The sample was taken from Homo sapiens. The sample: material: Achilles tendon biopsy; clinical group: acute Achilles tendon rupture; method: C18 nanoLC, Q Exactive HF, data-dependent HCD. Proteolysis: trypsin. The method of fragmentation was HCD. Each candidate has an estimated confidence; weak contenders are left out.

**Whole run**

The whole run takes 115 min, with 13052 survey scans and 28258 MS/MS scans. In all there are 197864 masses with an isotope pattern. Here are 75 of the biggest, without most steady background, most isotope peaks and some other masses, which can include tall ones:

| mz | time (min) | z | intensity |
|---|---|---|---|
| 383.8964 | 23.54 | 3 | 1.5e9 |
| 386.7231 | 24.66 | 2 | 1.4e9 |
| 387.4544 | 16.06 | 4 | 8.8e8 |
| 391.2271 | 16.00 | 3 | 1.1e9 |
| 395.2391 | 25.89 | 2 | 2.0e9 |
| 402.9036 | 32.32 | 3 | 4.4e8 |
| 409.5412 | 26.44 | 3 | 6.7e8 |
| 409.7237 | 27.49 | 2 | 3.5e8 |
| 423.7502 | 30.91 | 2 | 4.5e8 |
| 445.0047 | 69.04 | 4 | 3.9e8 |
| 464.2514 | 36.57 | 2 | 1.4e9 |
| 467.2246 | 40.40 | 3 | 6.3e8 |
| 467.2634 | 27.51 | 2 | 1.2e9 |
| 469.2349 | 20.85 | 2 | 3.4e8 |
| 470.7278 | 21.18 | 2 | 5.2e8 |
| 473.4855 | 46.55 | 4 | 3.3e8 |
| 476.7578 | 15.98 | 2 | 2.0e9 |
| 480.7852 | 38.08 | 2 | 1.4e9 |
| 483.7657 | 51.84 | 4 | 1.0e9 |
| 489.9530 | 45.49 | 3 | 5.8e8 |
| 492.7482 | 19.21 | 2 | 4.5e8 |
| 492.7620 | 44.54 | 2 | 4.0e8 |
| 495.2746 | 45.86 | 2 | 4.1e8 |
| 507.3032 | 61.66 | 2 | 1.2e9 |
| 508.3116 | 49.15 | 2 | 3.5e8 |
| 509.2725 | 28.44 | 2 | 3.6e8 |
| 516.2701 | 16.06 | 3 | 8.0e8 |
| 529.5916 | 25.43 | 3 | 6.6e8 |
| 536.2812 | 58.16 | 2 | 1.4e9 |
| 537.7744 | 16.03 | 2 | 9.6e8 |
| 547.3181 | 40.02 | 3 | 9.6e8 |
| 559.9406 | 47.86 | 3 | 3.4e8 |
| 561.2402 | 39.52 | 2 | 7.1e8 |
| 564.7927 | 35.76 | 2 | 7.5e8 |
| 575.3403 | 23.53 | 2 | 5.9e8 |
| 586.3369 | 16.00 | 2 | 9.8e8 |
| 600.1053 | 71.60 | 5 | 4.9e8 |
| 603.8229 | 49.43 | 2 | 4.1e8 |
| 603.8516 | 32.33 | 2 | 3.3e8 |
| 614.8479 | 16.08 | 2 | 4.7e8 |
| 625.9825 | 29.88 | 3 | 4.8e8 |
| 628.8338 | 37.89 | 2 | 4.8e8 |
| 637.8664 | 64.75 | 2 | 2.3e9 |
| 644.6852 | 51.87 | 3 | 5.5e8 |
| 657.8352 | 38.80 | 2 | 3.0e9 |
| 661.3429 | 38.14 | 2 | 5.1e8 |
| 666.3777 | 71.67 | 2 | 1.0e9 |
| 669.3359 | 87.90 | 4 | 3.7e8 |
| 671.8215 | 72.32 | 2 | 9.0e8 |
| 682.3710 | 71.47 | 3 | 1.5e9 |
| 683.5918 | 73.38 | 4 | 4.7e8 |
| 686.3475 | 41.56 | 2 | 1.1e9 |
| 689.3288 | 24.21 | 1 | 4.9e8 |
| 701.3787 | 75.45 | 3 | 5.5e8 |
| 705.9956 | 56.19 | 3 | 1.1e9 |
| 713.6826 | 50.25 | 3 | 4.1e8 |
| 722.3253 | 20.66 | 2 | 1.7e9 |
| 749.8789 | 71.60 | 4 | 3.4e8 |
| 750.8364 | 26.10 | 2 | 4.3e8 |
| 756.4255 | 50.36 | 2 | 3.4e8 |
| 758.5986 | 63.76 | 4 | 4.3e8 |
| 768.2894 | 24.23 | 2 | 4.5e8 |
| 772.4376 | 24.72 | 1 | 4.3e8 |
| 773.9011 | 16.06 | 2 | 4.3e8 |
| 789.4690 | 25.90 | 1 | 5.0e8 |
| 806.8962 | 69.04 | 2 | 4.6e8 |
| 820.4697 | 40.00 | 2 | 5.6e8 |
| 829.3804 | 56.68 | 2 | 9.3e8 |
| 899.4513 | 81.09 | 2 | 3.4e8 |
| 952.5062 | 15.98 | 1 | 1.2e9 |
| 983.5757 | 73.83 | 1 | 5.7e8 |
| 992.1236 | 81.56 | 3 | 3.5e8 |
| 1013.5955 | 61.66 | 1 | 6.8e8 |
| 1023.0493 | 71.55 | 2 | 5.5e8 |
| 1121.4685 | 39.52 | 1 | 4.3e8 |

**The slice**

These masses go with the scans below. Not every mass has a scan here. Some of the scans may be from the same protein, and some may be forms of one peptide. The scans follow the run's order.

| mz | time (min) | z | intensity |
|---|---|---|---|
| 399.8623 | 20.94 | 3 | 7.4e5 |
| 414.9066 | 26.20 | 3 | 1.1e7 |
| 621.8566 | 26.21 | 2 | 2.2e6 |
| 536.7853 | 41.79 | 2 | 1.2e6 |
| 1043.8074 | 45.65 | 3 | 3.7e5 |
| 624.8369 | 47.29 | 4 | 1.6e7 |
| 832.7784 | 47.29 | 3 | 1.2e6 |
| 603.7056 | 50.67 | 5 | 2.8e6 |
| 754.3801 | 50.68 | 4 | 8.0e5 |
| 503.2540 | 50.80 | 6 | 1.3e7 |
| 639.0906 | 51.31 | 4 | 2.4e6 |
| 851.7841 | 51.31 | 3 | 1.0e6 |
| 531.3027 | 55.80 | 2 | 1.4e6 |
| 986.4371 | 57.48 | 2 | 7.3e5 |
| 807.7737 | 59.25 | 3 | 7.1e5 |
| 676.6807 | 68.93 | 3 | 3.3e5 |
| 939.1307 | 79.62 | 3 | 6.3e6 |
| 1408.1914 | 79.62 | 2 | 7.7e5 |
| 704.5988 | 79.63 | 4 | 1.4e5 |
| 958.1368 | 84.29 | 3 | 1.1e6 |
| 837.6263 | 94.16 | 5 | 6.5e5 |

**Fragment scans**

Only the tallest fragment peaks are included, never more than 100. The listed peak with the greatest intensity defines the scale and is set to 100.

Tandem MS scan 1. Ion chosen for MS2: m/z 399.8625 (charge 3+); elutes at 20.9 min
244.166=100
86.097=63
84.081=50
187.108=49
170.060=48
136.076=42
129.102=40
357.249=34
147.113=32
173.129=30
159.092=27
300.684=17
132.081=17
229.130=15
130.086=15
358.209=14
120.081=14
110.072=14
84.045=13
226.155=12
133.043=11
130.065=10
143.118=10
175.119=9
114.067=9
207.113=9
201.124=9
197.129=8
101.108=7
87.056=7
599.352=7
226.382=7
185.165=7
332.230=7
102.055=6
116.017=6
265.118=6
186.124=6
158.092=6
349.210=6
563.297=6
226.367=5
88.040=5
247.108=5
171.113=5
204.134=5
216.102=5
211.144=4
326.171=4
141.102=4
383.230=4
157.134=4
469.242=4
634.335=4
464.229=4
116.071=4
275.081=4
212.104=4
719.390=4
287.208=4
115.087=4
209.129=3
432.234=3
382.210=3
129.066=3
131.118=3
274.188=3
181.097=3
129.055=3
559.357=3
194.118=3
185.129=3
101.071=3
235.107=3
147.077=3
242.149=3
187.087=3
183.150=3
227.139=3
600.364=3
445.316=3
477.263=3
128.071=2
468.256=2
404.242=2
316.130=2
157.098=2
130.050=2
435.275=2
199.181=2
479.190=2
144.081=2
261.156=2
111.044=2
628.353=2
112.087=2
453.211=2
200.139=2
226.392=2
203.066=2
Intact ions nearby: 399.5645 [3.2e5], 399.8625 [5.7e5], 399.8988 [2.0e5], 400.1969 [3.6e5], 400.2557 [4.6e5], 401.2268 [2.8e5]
Top candidate: WEYC(cam)NLK(cam)K - leaning, 75%
Source protein: Plasminogen (PLG, P00747), if the peptide is right
Explained peaks: y1 = 147.113; y2 = 332.230; y3 = 445.316; y4 = 559.357; y5 = 719.390; b2 = 316.130; b3 = 479.190; y1-H2O = 129.102; y1-NH3 = 130.086; immonium E-H2O = 84.045; immonium K-NH3 = 84.081; immonium L/I = 86.097; immonium N = 87.056; immonium K = 101.108; immonium E = 102.055; immonium C(cam) = 133.043; immonium Y = 136.076; immonium W = 159.092

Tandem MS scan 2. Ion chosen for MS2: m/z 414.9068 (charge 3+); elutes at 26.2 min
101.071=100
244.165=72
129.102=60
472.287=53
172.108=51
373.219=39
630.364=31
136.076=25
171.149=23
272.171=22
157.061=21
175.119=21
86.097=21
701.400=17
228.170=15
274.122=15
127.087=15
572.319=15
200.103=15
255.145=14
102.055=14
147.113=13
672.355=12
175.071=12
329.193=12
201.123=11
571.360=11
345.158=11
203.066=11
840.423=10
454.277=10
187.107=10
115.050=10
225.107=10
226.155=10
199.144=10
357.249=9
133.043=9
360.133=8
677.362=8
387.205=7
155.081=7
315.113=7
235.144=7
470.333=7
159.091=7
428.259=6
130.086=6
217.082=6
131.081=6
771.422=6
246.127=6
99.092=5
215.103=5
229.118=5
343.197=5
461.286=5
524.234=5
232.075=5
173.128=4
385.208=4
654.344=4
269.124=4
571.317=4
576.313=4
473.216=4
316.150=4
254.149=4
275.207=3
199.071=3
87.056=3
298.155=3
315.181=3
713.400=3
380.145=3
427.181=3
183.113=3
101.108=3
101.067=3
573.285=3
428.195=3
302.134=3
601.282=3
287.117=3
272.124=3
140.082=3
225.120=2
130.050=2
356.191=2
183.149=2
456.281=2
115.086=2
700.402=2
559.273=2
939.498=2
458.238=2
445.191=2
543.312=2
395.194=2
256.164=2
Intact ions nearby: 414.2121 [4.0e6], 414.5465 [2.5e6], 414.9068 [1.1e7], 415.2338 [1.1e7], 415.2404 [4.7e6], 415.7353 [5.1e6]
Top candidate: VKDISEVVTPR - confident, 99%
Source protein: Complement factor B (CFB, P00751)
Explained peaks: y1 = 175.119; y2 = 272.171; y3 = 373.219; y4 = 472.287; y5 = 571.360; y6 = 700.402; y10++ = 572.319; b2 = 228.170; b3 = 343.197; b4 = 456.281; b5 = 543.312; b6 = 672.355; b7 = 771.422; y2-NH3 = 255.145; y3-NH3 = 356.191; y4-H2O = 454.277; b6-H2O = 654.344; int(DIS) = 316.150; int(DISE) = 445.191; immonium L/I = 86.097; immonium K = 101.108; immonium E = 102.055
Apparently also in the isolation window: SDVVYTDWKK (3+), giving y1 = 147.113; b2 = 203.066; y2 = 275.207; b3 = 302.134; y3 = 461.286; y4 = 576.313; y5 = 677.362; y6 = 840.423; y7 = 939.498

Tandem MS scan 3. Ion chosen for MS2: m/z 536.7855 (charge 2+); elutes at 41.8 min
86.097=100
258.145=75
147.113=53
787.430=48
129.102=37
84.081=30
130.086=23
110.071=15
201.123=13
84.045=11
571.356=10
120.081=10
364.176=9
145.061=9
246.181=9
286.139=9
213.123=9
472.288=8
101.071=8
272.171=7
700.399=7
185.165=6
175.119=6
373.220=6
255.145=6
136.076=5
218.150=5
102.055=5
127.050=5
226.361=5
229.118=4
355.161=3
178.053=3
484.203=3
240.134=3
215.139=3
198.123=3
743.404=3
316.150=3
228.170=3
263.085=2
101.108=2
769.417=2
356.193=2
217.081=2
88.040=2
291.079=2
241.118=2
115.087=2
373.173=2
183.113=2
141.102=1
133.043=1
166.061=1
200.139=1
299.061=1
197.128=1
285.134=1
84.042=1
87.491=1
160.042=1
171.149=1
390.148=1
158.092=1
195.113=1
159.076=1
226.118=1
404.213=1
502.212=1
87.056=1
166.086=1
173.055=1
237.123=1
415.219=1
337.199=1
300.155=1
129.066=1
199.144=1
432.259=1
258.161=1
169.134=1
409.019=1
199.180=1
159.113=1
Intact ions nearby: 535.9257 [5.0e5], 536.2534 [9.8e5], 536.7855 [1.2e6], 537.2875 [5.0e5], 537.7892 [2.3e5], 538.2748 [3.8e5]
Compared with scan 2, this peptide measures about 170.14 Da lighter. Shared peaks include that scan's y1, y2, y3, y4, y5 and y6. Moved by the same mass: scan 2's b3 to 173.055 (b1 here), b4 to 286.139 (b2 here), b5 to 373.173 (b3 here), b6 to 502.212 (b4 here).
Top candidate: (cam)-DISEVVTPR - leaning, 75%; or D(cam)ISEVVTPR - doubtful, 10%
Source protein: Complement factor B (CFB, P00751)
Explained peaks, taking the likeliest candidate: y1 = 175.119; y2 = 272.171; y3 = 373.220; y4 = 472.288; y5 = 571.356; y6 = 700.399; y7 = 787.430; b1 = 173.055; b2 = 286.139; b3 = 373.173; b4 = 502.212; y1-NH3 = 158.092; y2-NH3 = 255.145; y3-NH3 = 356.193; y7-H2O = 769.417; b3-H2O = 355.161; b4-H2O = 484.203; a1 = 145.061; a2 = 258.145; int(VV-CO) = 171.149; int(IS-H2O) = 183.113; int(VV) = 199.144; int(IS) = 201.123; int(SE) = 217.081; int(EV) = 229.118; int(SEV) = 316.150; int(SEVV) = 415.219; immonium E-H2O = 84.045; immonium L/I = 86.097; immonium D = 88.040; immonium E = 102.055

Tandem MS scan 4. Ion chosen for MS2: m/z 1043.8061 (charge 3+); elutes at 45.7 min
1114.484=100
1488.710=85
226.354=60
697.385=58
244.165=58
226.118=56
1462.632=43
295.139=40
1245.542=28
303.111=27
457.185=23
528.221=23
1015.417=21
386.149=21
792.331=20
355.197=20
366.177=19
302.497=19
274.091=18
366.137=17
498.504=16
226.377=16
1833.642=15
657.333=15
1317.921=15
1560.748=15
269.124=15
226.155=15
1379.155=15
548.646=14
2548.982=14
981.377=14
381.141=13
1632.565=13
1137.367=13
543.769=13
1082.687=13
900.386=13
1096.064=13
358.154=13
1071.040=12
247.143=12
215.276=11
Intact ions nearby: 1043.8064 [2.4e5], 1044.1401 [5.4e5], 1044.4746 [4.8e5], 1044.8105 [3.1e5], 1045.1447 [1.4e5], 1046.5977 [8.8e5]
Top candidate: (cam)-KLYDYC(cam)DVPQC(cam)AAPSFDC(cam)GKPQVEPK - doubtful, 20%; or K(cam)LYDYC(cam)DVPQC(cam)AAPSFDC(cam)GKPQVEPK - doubtful, 10%
Source protein: Plasminogen (PLG, P00747), if the peptide is right
Explained peaks, taking the likeliest candidate: y2 = 244.165; y6 = 697.385; y13 = 1488.710; b6 = 900.386; b7 = 1015.417; b8 = 1114.484; y2-H2O = 226.155; y3-H2O = 355.197; int(C(cam)AA) = 303.111; int(PQC(cam)) = 386.149; int(PQC(cam)A) = 457.185; int(PQC(cam)AA) = 528.221

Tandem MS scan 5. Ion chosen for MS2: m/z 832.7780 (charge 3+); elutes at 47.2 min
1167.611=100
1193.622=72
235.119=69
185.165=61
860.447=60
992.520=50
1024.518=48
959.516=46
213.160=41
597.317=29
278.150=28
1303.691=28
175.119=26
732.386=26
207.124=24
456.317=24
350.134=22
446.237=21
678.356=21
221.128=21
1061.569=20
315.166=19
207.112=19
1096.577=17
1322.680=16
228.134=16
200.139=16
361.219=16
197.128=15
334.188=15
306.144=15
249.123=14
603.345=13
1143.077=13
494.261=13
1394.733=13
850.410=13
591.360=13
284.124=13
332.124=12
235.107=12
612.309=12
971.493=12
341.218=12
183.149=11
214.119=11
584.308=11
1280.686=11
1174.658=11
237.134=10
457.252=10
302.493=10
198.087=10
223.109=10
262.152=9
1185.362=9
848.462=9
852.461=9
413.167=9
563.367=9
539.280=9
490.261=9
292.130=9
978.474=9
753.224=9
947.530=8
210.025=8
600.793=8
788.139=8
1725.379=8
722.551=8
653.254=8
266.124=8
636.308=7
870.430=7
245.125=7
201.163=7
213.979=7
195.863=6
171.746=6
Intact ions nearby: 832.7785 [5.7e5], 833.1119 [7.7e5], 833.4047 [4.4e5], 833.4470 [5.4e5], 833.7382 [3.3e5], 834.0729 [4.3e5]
Top candidate: VILGAHQEVNLEPHVQEIEVSR - confident, 99%
Source protein: Plasminogen (PLG, P00747)
Explained peaks: y1 = 175.119; y2 = 262.152; y3 = 361.219; y4 = 490.261; y5 = 603.345; y6 = 732.386; y7 = 860.447; y8 = 959.516; y9 = 1096.577; y10 = 1193.622; y10++ = 597.317; y11 = 1322.680; b2 = 213.160; b6 = 591.360; b8 = 848.462; b9 = 947.530; b10 = 1061.569; b11 = 1174.658; b12 = 1303.691; y2-NH3 = 245.125; a2 = 185.165; a6 = 563.367; int(GAH) = 266.124; int(PHV) = 334.188

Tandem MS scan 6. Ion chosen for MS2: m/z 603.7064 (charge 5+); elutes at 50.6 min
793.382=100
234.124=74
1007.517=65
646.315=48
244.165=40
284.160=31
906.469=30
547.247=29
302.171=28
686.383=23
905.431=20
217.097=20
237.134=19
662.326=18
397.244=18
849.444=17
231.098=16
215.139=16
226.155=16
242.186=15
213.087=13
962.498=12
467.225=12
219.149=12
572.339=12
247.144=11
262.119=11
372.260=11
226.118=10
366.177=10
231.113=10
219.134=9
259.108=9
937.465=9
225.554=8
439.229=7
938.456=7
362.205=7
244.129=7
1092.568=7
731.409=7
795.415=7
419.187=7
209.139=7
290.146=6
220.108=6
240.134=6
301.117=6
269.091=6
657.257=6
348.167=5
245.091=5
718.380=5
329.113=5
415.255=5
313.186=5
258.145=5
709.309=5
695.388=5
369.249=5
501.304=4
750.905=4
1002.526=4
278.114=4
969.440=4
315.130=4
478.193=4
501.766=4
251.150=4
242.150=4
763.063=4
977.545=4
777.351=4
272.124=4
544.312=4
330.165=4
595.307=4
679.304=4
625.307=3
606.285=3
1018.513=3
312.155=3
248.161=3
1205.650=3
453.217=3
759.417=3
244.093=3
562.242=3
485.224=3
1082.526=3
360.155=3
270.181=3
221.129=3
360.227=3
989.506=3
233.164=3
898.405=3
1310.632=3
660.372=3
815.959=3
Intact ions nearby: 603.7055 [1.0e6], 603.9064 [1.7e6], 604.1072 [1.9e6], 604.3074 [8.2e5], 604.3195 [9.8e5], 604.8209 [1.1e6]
Top candidate: NFTEVHPDYGSHIQALLDKYNAEKPK - confident, 99%
Source protein: Catalase (CAT, P04040)
Explained peaks: y2 = 244.165; y3 = 372.260; y4 = 501.304; y5 = 572.339; y6 = 686.383; y7 = 849.444; y8 = 977.545; y9 = 1092.568; y10 = 1205.650; y12++ = 695.388; y13++ = 759.417; y14++ = 815.959; y14+++ = 544.312; y20+++ = 763.063; b2 = 262.119; b16++ = 905.431; y2-H2O = 226.155; y4-H2O++ = 242.150; y13-NH3++ = 750.905; b2-NH3 = 245.091; a2 = 234.124; int(TEV-H2O) = 312.155; int(IQA) = 313.186; int(NAE) = 315.130; int(TEV) = 330.165; int(EVH-H2O) = 348.167; int(EVH) = 366.177; int(TEVH) = 467.225; int(YNAE) = 478.193
Apparently also in the isolation window: SITLFVQEDR (2+), giving y2 = 290.146; b3 = 302.171; b4 = 415.255; y3 = 419.187; y4 = 547.247; y5 = 646.315; y6 = 793.382; y7 = 906.469; y8 = 1007.517

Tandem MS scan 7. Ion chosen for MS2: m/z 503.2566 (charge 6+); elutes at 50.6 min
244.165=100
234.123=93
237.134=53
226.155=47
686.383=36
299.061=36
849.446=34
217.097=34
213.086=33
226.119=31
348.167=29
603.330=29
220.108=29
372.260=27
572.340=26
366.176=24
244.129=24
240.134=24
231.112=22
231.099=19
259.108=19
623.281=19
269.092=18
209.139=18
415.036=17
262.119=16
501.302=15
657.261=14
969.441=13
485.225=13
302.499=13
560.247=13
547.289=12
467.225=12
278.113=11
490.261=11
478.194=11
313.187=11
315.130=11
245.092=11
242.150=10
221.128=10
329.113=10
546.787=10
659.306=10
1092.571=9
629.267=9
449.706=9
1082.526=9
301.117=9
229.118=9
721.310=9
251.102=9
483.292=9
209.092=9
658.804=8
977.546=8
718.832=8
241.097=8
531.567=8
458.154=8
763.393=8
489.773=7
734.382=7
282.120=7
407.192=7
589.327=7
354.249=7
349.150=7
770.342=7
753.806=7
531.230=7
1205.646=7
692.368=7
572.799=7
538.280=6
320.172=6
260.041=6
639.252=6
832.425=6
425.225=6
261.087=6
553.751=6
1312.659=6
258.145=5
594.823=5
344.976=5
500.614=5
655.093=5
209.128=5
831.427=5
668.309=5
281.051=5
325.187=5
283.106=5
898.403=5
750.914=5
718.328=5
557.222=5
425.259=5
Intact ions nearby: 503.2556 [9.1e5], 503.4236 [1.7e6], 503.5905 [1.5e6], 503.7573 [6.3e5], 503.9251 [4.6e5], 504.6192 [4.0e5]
Same neutral mass as scan 6, in a different charge state and at about the same time. Shared peaks include scan 6's y3, y4, y5, y6, y7, y8, y9 and y10.
Top candidate: NFTEVHPDYGSHIQALLDKYNAEKPK - fairly confident, 90%
Source protein: Catalase (CAT, P04040)
Explained peaks: y2 = 244.165; y3 = 372.260; y4 = 501.302; y5 = 572.340; y6 = 686.383; y7 = 849.446; y7++ = 425.225; y8 = 977.546; y9 = 1092.571; y9++ = 546.787; y10 = 1205.646; y10++ = 603.330; y18+++ = 692.368; b2 = 262.119; y2-H2O = 226.155; y3-H2O = 354.249; y4-H2O = 483.292; y4-H2O++ = 242.150; y7-NH3 = 832.425; b2-NH3 = 245.092; a2 = 234.123; int(GSH) = 282.120; int(IQA) = 313.187; int(NAE) = 315.130; int(EVH-H2O) = 348.167; int(YNA) = 349.150; int(EVH) = 366.176; int(DKY) = 407.192; int(TEVH) = 467.225; int(YNAE) = 478.194; int(PDYGSH) = 657.261; y9++ isotope = 547.289

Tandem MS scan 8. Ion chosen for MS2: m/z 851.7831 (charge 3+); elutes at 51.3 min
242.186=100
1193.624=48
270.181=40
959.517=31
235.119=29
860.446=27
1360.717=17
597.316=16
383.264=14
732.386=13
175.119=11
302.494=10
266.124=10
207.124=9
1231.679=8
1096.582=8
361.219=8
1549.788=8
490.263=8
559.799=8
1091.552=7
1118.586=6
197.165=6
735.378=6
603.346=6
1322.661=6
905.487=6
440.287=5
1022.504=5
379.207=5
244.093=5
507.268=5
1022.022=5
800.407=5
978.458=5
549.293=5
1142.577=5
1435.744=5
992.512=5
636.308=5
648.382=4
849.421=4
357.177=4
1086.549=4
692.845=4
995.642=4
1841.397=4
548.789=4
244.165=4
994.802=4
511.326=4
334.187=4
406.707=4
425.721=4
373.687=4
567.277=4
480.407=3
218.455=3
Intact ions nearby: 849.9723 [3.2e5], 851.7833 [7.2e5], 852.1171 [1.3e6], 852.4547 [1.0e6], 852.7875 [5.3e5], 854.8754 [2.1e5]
Against scan 5, the neutral mass is about 57.02 Da heavier. Recurring here: scan 5's y5, y6, y7, y8, y9, y10, y10++ and y11. Moved by the same mass: scan 5's b2 to 270.181, b6 to 648.382, b8 to 905.487, b10 to 1118.586, b11 to 1231.679.
Top candidate: (cam)-VILGAHQEVNLEPHVQEIEVSR - leaning, 70%
Source protein: Plasminogen (PLG, P00747), if the peptide is right
Explained peaks: y1 = 175.119; y3 = 361.219; y4 = 490.263; y5 = 603.346; y6 = 732.386; y7 = 860.446; y8 = 959.517; y9 = 1096.582; y9++ = 548.789; y10 = 1193.624; y10++ = 597.316; y11 = 1322.661; y12 = 1435.744; y13 = 1549.788; y17++ = 1022.022; y20++ = 1142.577; b2 = 270.181; b3 = 383.264; b4 = 440.287; b5 = 511.326; b6 = 648.382; b8 = 905.487; b10 = 1118.586; b10++ = 559.799; b11 = 1231.679; b12 = 1360.717; a2 = 242.186; int(PH-CO) = 207.124; int(PH) = 235.119; int(HQ) = 266.124; int(PHV) = 334.187; int(QEV) = 357.177; int(LGAH) = 379.207; y9++ isotope = 549.293

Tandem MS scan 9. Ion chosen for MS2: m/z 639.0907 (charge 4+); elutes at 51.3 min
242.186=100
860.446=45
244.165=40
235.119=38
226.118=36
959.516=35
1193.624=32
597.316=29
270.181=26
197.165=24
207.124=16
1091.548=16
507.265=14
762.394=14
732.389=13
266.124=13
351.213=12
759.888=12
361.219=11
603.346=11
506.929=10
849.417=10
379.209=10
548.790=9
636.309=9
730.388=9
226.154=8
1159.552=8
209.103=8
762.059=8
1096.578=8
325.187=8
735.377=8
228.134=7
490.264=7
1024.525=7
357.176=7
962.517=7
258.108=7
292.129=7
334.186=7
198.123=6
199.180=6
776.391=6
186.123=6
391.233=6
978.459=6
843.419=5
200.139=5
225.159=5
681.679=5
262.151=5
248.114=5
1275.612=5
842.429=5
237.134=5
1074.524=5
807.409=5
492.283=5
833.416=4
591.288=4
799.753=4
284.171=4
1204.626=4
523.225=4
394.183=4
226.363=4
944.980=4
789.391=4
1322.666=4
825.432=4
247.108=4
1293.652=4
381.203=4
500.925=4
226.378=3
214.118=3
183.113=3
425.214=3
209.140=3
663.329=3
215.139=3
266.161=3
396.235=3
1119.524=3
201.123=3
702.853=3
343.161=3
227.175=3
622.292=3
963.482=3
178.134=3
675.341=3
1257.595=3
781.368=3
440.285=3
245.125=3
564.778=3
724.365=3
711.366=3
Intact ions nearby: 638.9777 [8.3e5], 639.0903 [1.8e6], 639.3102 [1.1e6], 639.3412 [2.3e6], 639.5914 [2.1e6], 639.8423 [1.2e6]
Relative to scan 5, this peptide measures about 57.02 Da heavier. Recurring here: that scan's y5, y6, y7, y8, y9, y10, y10++ and y11. Shifted by that mass: that scan's b2 to 270.181.
Top candidate: (cam)-VILGAHQEVNLEPHVQEIEVSR - fairly confident, 90%
Source protein: Plasminogen (PLG, P00747)
Explained peaks: y2 = 262.151; y3 = 361.219; y4 = 490.264; y5 = 603.346; y6 = 732.389; y7 = 860.446; y8 = 959.516; y9 = 1096.578; y9++ = 548.790; y10 = 1193.624; y10++ = 597.316; y11 = 1322.666; y17+++ = 681.679; y19+++ = 724.365; y20+++ = 762.059; y21+++ = 799.753; b2 = 270.181; b4 = 440.285; y2-NH3 = 245.125; y7-H2O = 842.429; y7-NH3 = 843.419; y16-NH3++ = 944.980; a2 = 242.186; int(VN-CO) = 186.123; int(IL-CO) = 199.180; int(NL-CO) = 200.139; int(PH-CO) = 207.124; int(AH) = 209.103; int(HV-CO) = 209.140; int(VN) = 214.118; int(IL) = 227.175; int(NL) = 228.134; int(PH) = 235.119; int(HV) = 237.134; int(QE) = 258.108; int(HQ) = 266.124; int(PHV) = 334.186; int(EVN) = 343.161; int(QEV) = 357.176; int(LGAH) = 379.209; int(GAHQ) = 394.183; int(PHVQE) = 591.288; y20+++ isotope = 762.394

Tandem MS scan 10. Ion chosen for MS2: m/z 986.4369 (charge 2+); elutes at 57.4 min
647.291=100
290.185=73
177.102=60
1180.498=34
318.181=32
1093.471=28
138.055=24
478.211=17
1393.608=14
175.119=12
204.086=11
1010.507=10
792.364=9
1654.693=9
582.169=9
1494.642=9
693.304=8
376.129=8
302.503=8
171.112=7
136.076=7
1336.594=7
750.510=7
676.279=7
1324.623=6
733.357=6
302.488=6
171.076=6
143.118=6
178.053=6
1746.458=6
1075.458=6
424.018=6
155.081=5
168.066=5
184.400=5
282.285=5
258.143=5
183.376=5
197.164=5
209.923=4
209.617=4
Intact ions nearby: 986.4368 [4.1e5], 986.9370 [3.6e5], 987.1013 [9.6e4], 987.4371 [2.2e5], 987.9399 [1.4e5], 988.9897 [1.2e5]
Top candidate: (cam)-FLC(cam)TGGVSPYADPNTC(cam)R - leaning, 70%
Source protein: Complement factor B (CFB, P00751), if the peptide is right
Explained peaks: y1 = 175.119; y5 = 647.291; y9 = 1093.471; y10 = 1180.498; y12 = 1336.594; y13 = 1393.608; y15 = 1654.693; b2 = 318.181; b3 = 478.211; b6 = 693.304; b7 = 792.364; y9-H2O = 1075.458; a1 = 177.102; a2 = 290.185; int(NTC(cam)) = 376.129; immonium Y = 136.076

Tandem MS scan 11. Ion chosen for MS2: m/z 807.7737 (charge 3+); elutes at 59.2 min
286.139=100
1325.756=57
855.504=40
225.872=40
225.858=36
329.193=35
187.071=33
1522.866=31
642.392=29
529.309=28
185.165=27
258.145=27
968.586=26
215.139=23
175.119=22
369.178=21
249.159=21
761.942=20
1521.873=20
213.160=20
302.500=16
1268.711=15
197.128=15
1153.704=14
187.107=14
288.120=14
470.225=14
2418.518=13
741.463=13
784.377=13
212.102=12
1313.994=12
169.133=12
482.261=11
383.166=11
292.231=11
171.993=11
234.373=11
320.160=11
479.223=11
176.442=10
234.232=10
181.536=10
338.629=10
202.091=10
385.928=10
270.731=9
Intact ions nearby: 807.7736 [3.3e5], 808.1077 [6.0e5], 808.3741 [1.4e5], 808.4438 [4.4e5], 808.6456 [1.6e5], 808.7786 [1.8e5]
Top candidate: ADVLTTGAGNPVGDK(cam)LNVITVGPR - leaning, 70%
Source protein: Catalase (CAT, P04040), if the peptide is right
Explained peaks: y1 = 175.119; y3 = 329.193; y5 = 529.309; y6 = 642.392; y7 = 741.463; y8 = 855.504; y9 = 968.586; y10 = 1153.704; y12 = 1325.756; y14 = 1521.873; b2 = 187.071; b3 = 286.139; b5-H2O = 482.261; a3 = 258.145; int(PV-CO) = 169.133; int(VL-CO) = 185.165; int(PV) = 197.128; int(NP) = 212.102; int(VL) = 213.160; int(LT) = 215.139; int(PVGD) = 369.178; y14 isotope = 1522.866

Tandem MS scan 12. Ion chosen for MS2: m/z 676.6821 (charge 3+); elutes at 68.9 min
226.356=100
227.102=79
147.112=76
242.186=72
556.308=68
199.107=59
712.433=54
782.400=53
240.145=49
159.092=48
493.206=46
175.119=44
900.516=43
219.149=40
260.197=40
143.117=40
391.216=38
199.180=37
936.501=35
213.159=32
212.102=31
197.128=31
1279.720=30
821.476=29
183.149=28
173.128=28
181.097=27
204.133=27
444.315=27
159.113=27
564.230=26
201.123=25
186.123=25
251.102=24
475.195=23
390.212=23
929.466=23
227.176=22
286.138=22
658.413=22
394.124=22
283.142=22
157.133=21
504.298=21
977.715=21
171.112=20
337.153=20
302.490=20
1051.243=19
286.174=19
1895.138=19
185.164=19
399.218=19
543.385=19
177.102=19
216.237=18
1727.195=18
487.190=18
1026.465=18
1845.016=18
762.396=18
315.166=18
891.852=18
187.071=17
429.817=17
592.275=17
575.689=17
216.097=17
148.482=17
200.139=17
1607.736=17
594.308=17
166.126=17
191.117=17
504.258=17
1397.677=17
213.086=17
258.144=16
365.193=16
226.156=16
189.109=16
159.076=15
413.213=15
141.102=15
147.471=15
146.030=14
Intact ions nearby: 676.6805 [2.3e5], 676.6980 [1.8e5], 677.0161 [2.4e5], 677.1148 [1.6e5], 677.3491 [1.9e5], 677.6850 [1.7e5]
Top candidate: (cam)-KEAGIPEFYDYDVALIK - tentative, 60%; or K(cam)EAGIPEFYDYDVALIK - doubtful, 30%
Source protein: Complement factor B (CFB, P00751)
Explained peaks, taking the likeliest candidate: y1 = 147.112; y2 = 260.197; y4 = 444.315; y5 = 543.385; y6 = 658.413; y7 = 821.476; y8 = 936.501; b1 = 186.123; b2 = 315.166; b5 = 556.308; b7 = 782.400; b8 = 929.466; y2-H2O = 242.186

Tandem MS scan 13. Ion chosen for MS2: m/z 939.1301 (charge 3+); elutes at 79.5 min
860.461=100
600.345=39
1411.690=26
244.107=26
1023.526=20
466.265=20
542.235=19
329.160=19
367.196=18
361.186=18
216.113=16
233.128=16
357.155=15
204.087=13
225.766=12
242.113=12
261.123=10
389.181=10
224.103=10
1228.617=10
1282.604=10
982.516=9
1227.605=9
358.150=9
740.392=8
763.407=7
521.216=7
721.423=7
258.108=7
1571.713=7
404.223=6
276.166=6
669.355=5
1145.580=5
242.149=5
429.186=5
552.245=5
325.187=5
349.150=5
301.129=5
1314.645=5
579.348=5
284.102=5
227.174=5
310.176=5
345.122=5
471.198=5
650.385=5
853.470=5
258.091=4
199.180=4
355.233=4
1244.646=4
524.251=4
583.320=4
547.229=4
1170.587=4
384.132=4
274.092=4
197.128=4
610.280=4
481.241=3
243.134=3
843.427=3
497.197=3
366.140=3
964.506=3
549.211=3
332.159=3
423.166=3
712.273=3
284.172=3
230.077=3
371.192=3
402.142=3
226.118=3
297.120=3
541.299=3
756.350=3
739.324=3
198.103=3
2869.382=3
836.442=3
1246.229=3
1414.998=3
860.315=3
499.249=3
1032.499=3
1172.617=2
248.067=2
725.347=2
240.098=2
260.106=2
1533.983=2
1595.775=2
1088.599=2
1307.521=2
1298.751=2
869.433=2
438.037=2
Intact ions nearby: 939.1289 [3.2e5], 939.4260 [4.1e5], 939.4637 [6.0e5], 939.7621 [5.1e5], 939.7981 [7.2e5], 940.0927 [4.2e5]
Top candidate: LLQEGQALEYVC(cam)PSGFYPYPVQTR - confident, 99%
Source protein: Complement factor B (CFB, P00751)
Explained peaks: y2 = 276.166; y3 = 404.223; y5 = 600.345; y6 = 763.407; y7 = 860.461; y8 = 1023.526; y9 = 1170.587; y10 = 1227.605; y11 = 1314.645; y12 = 1411.690; y13 = 1571.713; b2 = 227.174; b3 = 355.233; b5 = 541.299; b6 = 669.355; b7 = 740.392; b8 = 853.470; b9 = 982.516; b10 = 1145.580; b11 = 1244.646; y5-NH3 = 583.320; y7-NH3 = 843.427; b4-H2O = 466.265; b8-NH3 = 836.442; b9-H2O = 964.506; a2 = 199.180; int(PV) = 197.128; int(PSG-H2O) = 224.103; int(YP-CO) = 233.128; int(QE-H2O) = 240.098; int(PSG) = 242.113; int(LQ) = 242.149; int(LE) = 243.134; int(C(cam)P) = 258.091; int(QE) = 258.108; int(VC(cam)) = 260.106; int(YP) = 261.123; int(PVQ) = 325.187; int(C(cam)PS) = 345.122; int(VC(cam)P) = 357.155; int(LQE) = 371.192; int(PSGF) = 389.181; int(C(cam)PSG) = 402.142; int(YVC(cam)) = 423.166; int(PSGFY) = 552.245; y10 isotope = 1228.617

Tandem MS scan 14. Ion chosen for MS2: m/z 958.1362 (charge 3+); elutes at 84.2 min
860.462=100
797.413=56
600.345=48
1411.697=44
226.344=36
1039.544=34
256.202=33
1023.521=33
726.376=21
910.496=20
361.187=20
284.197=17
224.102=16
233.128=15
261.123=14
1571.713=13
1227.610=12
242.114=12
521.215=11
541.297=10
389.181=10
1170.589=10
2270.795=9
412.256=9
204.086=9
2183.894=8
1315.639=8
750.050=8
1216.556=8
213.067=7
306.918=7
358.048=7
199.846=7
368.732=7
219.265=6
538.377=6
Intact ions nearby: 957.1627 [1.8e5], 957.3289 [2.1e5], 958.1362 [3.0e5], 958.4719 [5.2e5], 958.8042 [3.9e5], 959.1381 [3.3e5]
Relative to scan 13, this peptide measures about 57.02 Da heavier. Recurring here: that scan's y5, y7, y8, y9, y10, y12 and y13. Shifted by that mass: scan 13's b2 to 284.197, b3 to 412.256, b6 to 726.376, b7 to 797.413, b8 to 910.496.
Top candidate: (cam)-LLQEGQALEYVC(cam)PSGFYPYPVQTR - leaning, 75%
Source protein: Complement factor B (CFB, P00751), if the peptide is right
Explained peaks: y5 = 600.345; y7 = 860.462; y8 = 1023.521; y9 = 1170.589; y10 = 1227.610; y12 = 1411.697; y13 = 1571.713; b2 = 284.197; b3 = 412.256; b4 = 541.297; b6 = 726.376; b7 = 797.413; b8 = 910.496; b9 = 1039.544; a2 = 256.202; int(PSG-H2O) = 224.102; int(YP-CO) = 233.128; int(PSG) = 242.114; int(YP) = 261.123; int(PSGF) = 389.181

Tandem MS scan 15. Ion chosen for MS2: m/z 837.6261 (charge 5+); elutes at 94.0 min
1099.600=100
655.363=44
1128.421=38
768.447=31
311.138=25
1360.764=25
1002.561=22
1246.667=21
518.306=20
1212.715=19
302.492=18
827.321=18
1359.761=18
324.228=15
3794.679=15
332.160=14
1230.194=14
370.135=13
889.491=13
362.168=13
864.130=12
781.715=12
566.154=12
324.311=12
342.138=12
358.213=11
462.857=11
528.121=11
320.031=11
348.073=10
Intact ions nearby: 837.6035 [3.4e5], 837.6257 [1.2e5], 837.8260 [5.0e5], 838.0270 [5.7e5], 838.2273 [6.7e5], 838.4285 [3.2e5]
Top candidate: FYTEDGNWDLVGNNTPIFFIRDPILFPSFIHSQKR - fairly confident, 90%
Source protein: Catalase (CAT, P04040)
Explained peaks: y4 = 518.306; y5 = 655.363; y6 = 768.447; y9 = 1099.600; y10 = 1246.667; y11 = 1359.761; b2 = 311.138; b7 = 827.321; b9 = 1128.421; int(PIL) = 324.228; int(FPS) = 332.160; int(PIF) = 358.213; y11 isotope = 1360.764

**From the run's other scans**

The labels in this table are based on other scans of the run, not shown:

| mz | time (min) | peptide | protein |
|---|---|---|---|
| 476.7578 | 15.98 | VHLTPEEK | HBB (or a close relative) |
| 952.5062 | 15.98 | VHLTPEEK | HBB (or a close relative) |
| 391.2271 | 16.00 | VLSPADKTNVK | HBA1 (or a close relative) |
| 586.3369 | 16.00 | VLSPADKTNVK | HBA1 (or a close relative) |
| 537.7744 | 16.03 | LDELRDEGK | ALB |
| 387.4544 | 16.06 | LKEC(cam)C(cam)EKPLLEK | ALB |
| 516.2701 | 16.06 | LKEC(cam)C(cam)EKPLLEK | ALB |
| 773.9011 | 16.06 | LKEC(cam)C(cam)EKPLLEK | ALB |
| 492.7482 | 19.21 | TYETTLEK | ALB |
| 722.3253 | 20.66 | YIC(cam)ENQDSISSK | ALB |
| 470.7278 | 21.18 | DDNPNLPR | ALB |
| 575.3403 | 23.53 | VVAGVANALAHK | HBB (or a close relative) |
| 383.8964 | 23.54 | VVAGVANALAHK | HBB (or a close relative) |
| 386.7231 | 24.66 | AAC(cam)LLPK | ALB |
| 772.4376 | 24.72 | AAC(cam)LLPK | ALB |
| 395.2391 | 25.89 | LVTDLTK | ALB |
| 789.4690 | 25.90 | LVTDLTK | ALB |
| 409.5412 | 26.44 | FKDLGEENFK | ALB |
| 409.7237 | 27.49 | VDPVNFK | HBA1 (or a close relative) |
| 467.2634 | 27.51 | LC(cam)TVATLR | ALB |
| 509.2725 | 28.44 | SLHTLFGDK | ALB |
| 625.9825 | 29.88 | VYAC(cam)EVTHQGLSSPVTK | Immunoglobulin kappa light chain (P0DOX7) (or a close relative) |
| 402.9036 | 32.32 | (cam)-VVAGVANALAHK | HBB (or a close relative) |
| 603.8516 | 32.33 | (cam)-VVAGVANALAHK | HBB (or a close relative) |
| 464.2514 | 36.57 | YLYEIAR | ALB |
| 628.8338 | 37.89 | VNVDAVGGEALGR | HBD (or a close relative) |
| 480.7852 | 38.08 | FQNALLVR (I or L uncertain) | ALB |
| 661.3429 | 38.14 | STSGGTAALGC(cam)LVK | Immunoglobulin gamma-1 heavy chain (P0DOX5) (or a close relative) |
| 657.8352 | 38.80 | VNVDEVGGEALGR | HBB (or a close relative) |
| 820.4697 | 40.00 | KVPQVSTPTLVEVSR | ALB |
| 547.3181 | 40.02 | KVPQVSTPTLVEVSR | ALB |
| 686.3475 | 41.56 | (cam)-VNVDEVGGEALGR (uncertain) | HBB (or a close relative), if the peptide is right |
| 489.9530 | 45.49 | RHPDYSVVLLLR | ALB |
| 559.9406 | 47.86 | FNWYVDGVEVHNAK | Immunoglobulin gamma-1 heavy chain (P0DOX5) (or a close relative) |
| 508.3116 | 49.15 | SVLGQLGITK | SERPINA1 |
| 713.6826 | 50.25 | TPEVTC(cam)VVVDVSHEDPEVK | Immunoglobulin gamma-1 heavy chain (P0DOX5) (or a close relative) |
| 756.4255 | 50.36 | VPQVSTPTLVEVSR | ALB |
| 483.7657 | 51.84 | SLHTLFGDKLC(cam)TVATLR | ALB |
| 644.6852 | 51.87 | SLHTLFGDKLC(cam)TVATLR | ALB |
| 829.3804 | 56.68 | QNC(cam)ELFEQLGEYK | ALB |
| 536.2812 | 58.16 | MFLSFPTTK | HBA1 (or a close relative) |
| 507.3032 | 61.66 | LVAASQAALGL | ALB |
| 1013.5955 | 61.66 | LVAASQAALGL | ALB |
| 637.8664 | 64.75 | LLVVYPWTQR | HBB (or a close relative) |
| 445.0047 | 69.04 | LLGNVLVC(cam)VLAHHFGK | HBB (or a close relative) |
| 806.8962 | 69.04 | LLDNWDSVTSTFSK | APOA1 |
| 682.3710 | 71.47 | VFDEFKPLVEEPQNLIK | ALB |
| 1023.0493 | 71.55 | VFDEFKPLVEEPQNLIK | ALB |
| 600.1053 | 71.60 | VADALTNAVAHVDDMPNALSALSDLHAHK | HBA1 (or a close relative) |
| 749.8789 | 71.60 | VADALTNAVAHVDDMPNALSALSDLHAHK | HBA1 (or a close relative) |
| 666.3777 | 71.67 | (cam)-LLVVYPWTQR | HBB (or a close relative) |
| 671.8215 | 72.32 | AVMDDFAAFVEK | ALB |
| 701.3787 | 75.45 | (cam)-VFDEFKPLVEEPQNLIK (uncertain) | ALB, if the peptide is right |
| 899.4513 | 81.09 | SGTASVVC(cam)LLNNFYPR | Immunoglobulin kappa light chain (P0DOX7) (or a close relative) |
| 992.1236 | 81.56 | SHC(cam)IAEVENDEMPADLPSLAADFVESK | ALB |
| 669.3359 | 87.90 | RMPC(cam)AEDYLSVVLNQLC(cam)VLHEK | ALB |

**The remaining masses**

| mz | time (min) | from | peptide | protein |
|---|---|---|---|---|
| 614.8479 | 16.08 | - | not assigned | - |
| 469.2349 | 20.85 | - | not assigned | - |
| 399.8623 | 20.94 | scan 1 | WEYC(cam)NLK(cam)K (uncertain) | PLG, if the peptide is right |
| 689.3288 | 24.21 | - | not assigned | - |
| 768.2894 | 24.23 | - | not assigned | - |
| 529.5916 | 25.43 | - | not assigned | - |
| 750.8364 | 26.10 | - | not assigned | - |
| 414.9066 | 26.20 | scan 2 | VKDISEVVTPR | CFB |
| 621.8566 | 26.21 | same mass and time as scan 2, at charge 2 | VKDISEVVTPR | CFB |
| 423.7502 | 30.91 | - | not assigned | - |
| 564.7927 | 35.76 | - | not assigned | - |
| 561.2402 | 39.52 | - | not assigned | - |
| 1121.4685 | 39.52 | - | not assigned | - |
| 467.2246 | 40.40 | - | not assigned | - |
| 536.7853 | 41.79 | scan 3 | (cam)-DISEVVTPR (site uncertain) | CFB |
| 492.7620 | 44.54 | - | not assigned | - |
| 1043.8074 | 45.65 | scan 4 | (cam)-KLYDYC(cam)DVPQC(cam)AAPSFDC(cam)GKPQVEPK (only a guess) | PLG, if the peptide is right |
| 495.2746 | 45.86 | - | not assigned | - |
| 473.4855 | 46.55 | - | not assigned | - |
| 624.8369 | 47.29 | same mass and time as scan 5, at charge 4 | VILGAHQEVNLEPHVQEIEVSR | PLG |
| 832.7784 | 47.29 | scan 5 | VILGAHQEVNLEPHVQEIEVSR | PLG |
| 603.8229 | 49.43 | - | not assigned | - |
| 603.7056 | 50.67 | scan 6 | NFTEVHPDYGSHIQALLDKYNAEKPK | CAT |
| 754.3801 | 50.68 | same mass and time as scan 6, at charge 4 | NFTEVHPDYGSHIQALLDKYNAEKPK | CAT |
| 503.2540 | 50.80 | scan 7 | NFTEVHPDYGSHIQALLDKYNAEKPK | CAT |
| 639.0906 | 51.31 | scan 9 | (cam)-VILGAHQEVNLEPHVQEIEVSR | PLG |
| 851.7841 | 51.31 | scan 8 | (cam)-VILGAHQEVNLEPHVQEIEVSR (uncertain) | PLG, if the peptide is right |
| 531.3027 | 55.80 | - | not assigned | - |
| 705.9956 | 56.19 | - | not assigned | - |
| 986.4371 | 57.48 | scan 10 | (cam)-FLC(cam)TGGVSPYADPNTC(cam)R (uncertain) | CFB, if the peptide is right |
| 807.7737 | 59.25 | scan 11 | ADVLTTGAGNPVGDK(cam)LNVITVGPR (uncertain) | CAT, if the peptide is right |
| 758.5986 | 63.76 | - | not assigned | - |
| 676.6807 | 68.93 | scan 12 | (cam)-KEAGIPEFYDYDVALIK (site uncertain) | CFB |
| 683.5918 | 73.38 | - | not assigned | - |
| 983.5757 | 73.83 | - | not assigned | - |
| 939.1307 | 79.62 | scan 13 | LLQEGQALEYVC(cam)PSGFYPYPVQTR | CFB |
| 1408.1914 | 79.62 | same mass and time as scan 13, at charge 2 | LLQEGQALEYVC(cam)PSGFYPYPVQTR | CFB |
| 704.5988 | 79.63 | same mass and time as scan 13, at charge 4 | LLQEGQALEYVC(cam)PSGFYPYPVQTR | CFB |
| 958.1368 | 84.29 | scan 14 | (cam)-LLQEGQALEYVC(cam)PSGFYPYPVQTR (uncertain) | CFB, if the peptide is right |
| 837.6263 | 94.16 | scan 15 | FYTEDGNWDLVGNNTPIFFIRDPILFPSFIHSQKR | CAT |

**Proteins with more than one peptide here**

- Scans 2, 3, 12 and 13: 4 peptides of Complement factor B (CFB, P00751). These scans cover residues 51-74, 565-581 and 669-679 of its 764 residues. Scans 10 and 14 may belong here too.
- Scans 6, 7 and 15: 2 peptides of Catalase (CAT, P04040). These scans cover residues 136-170 and 481-506 of its 527 residues. Scan 11 may belong here too.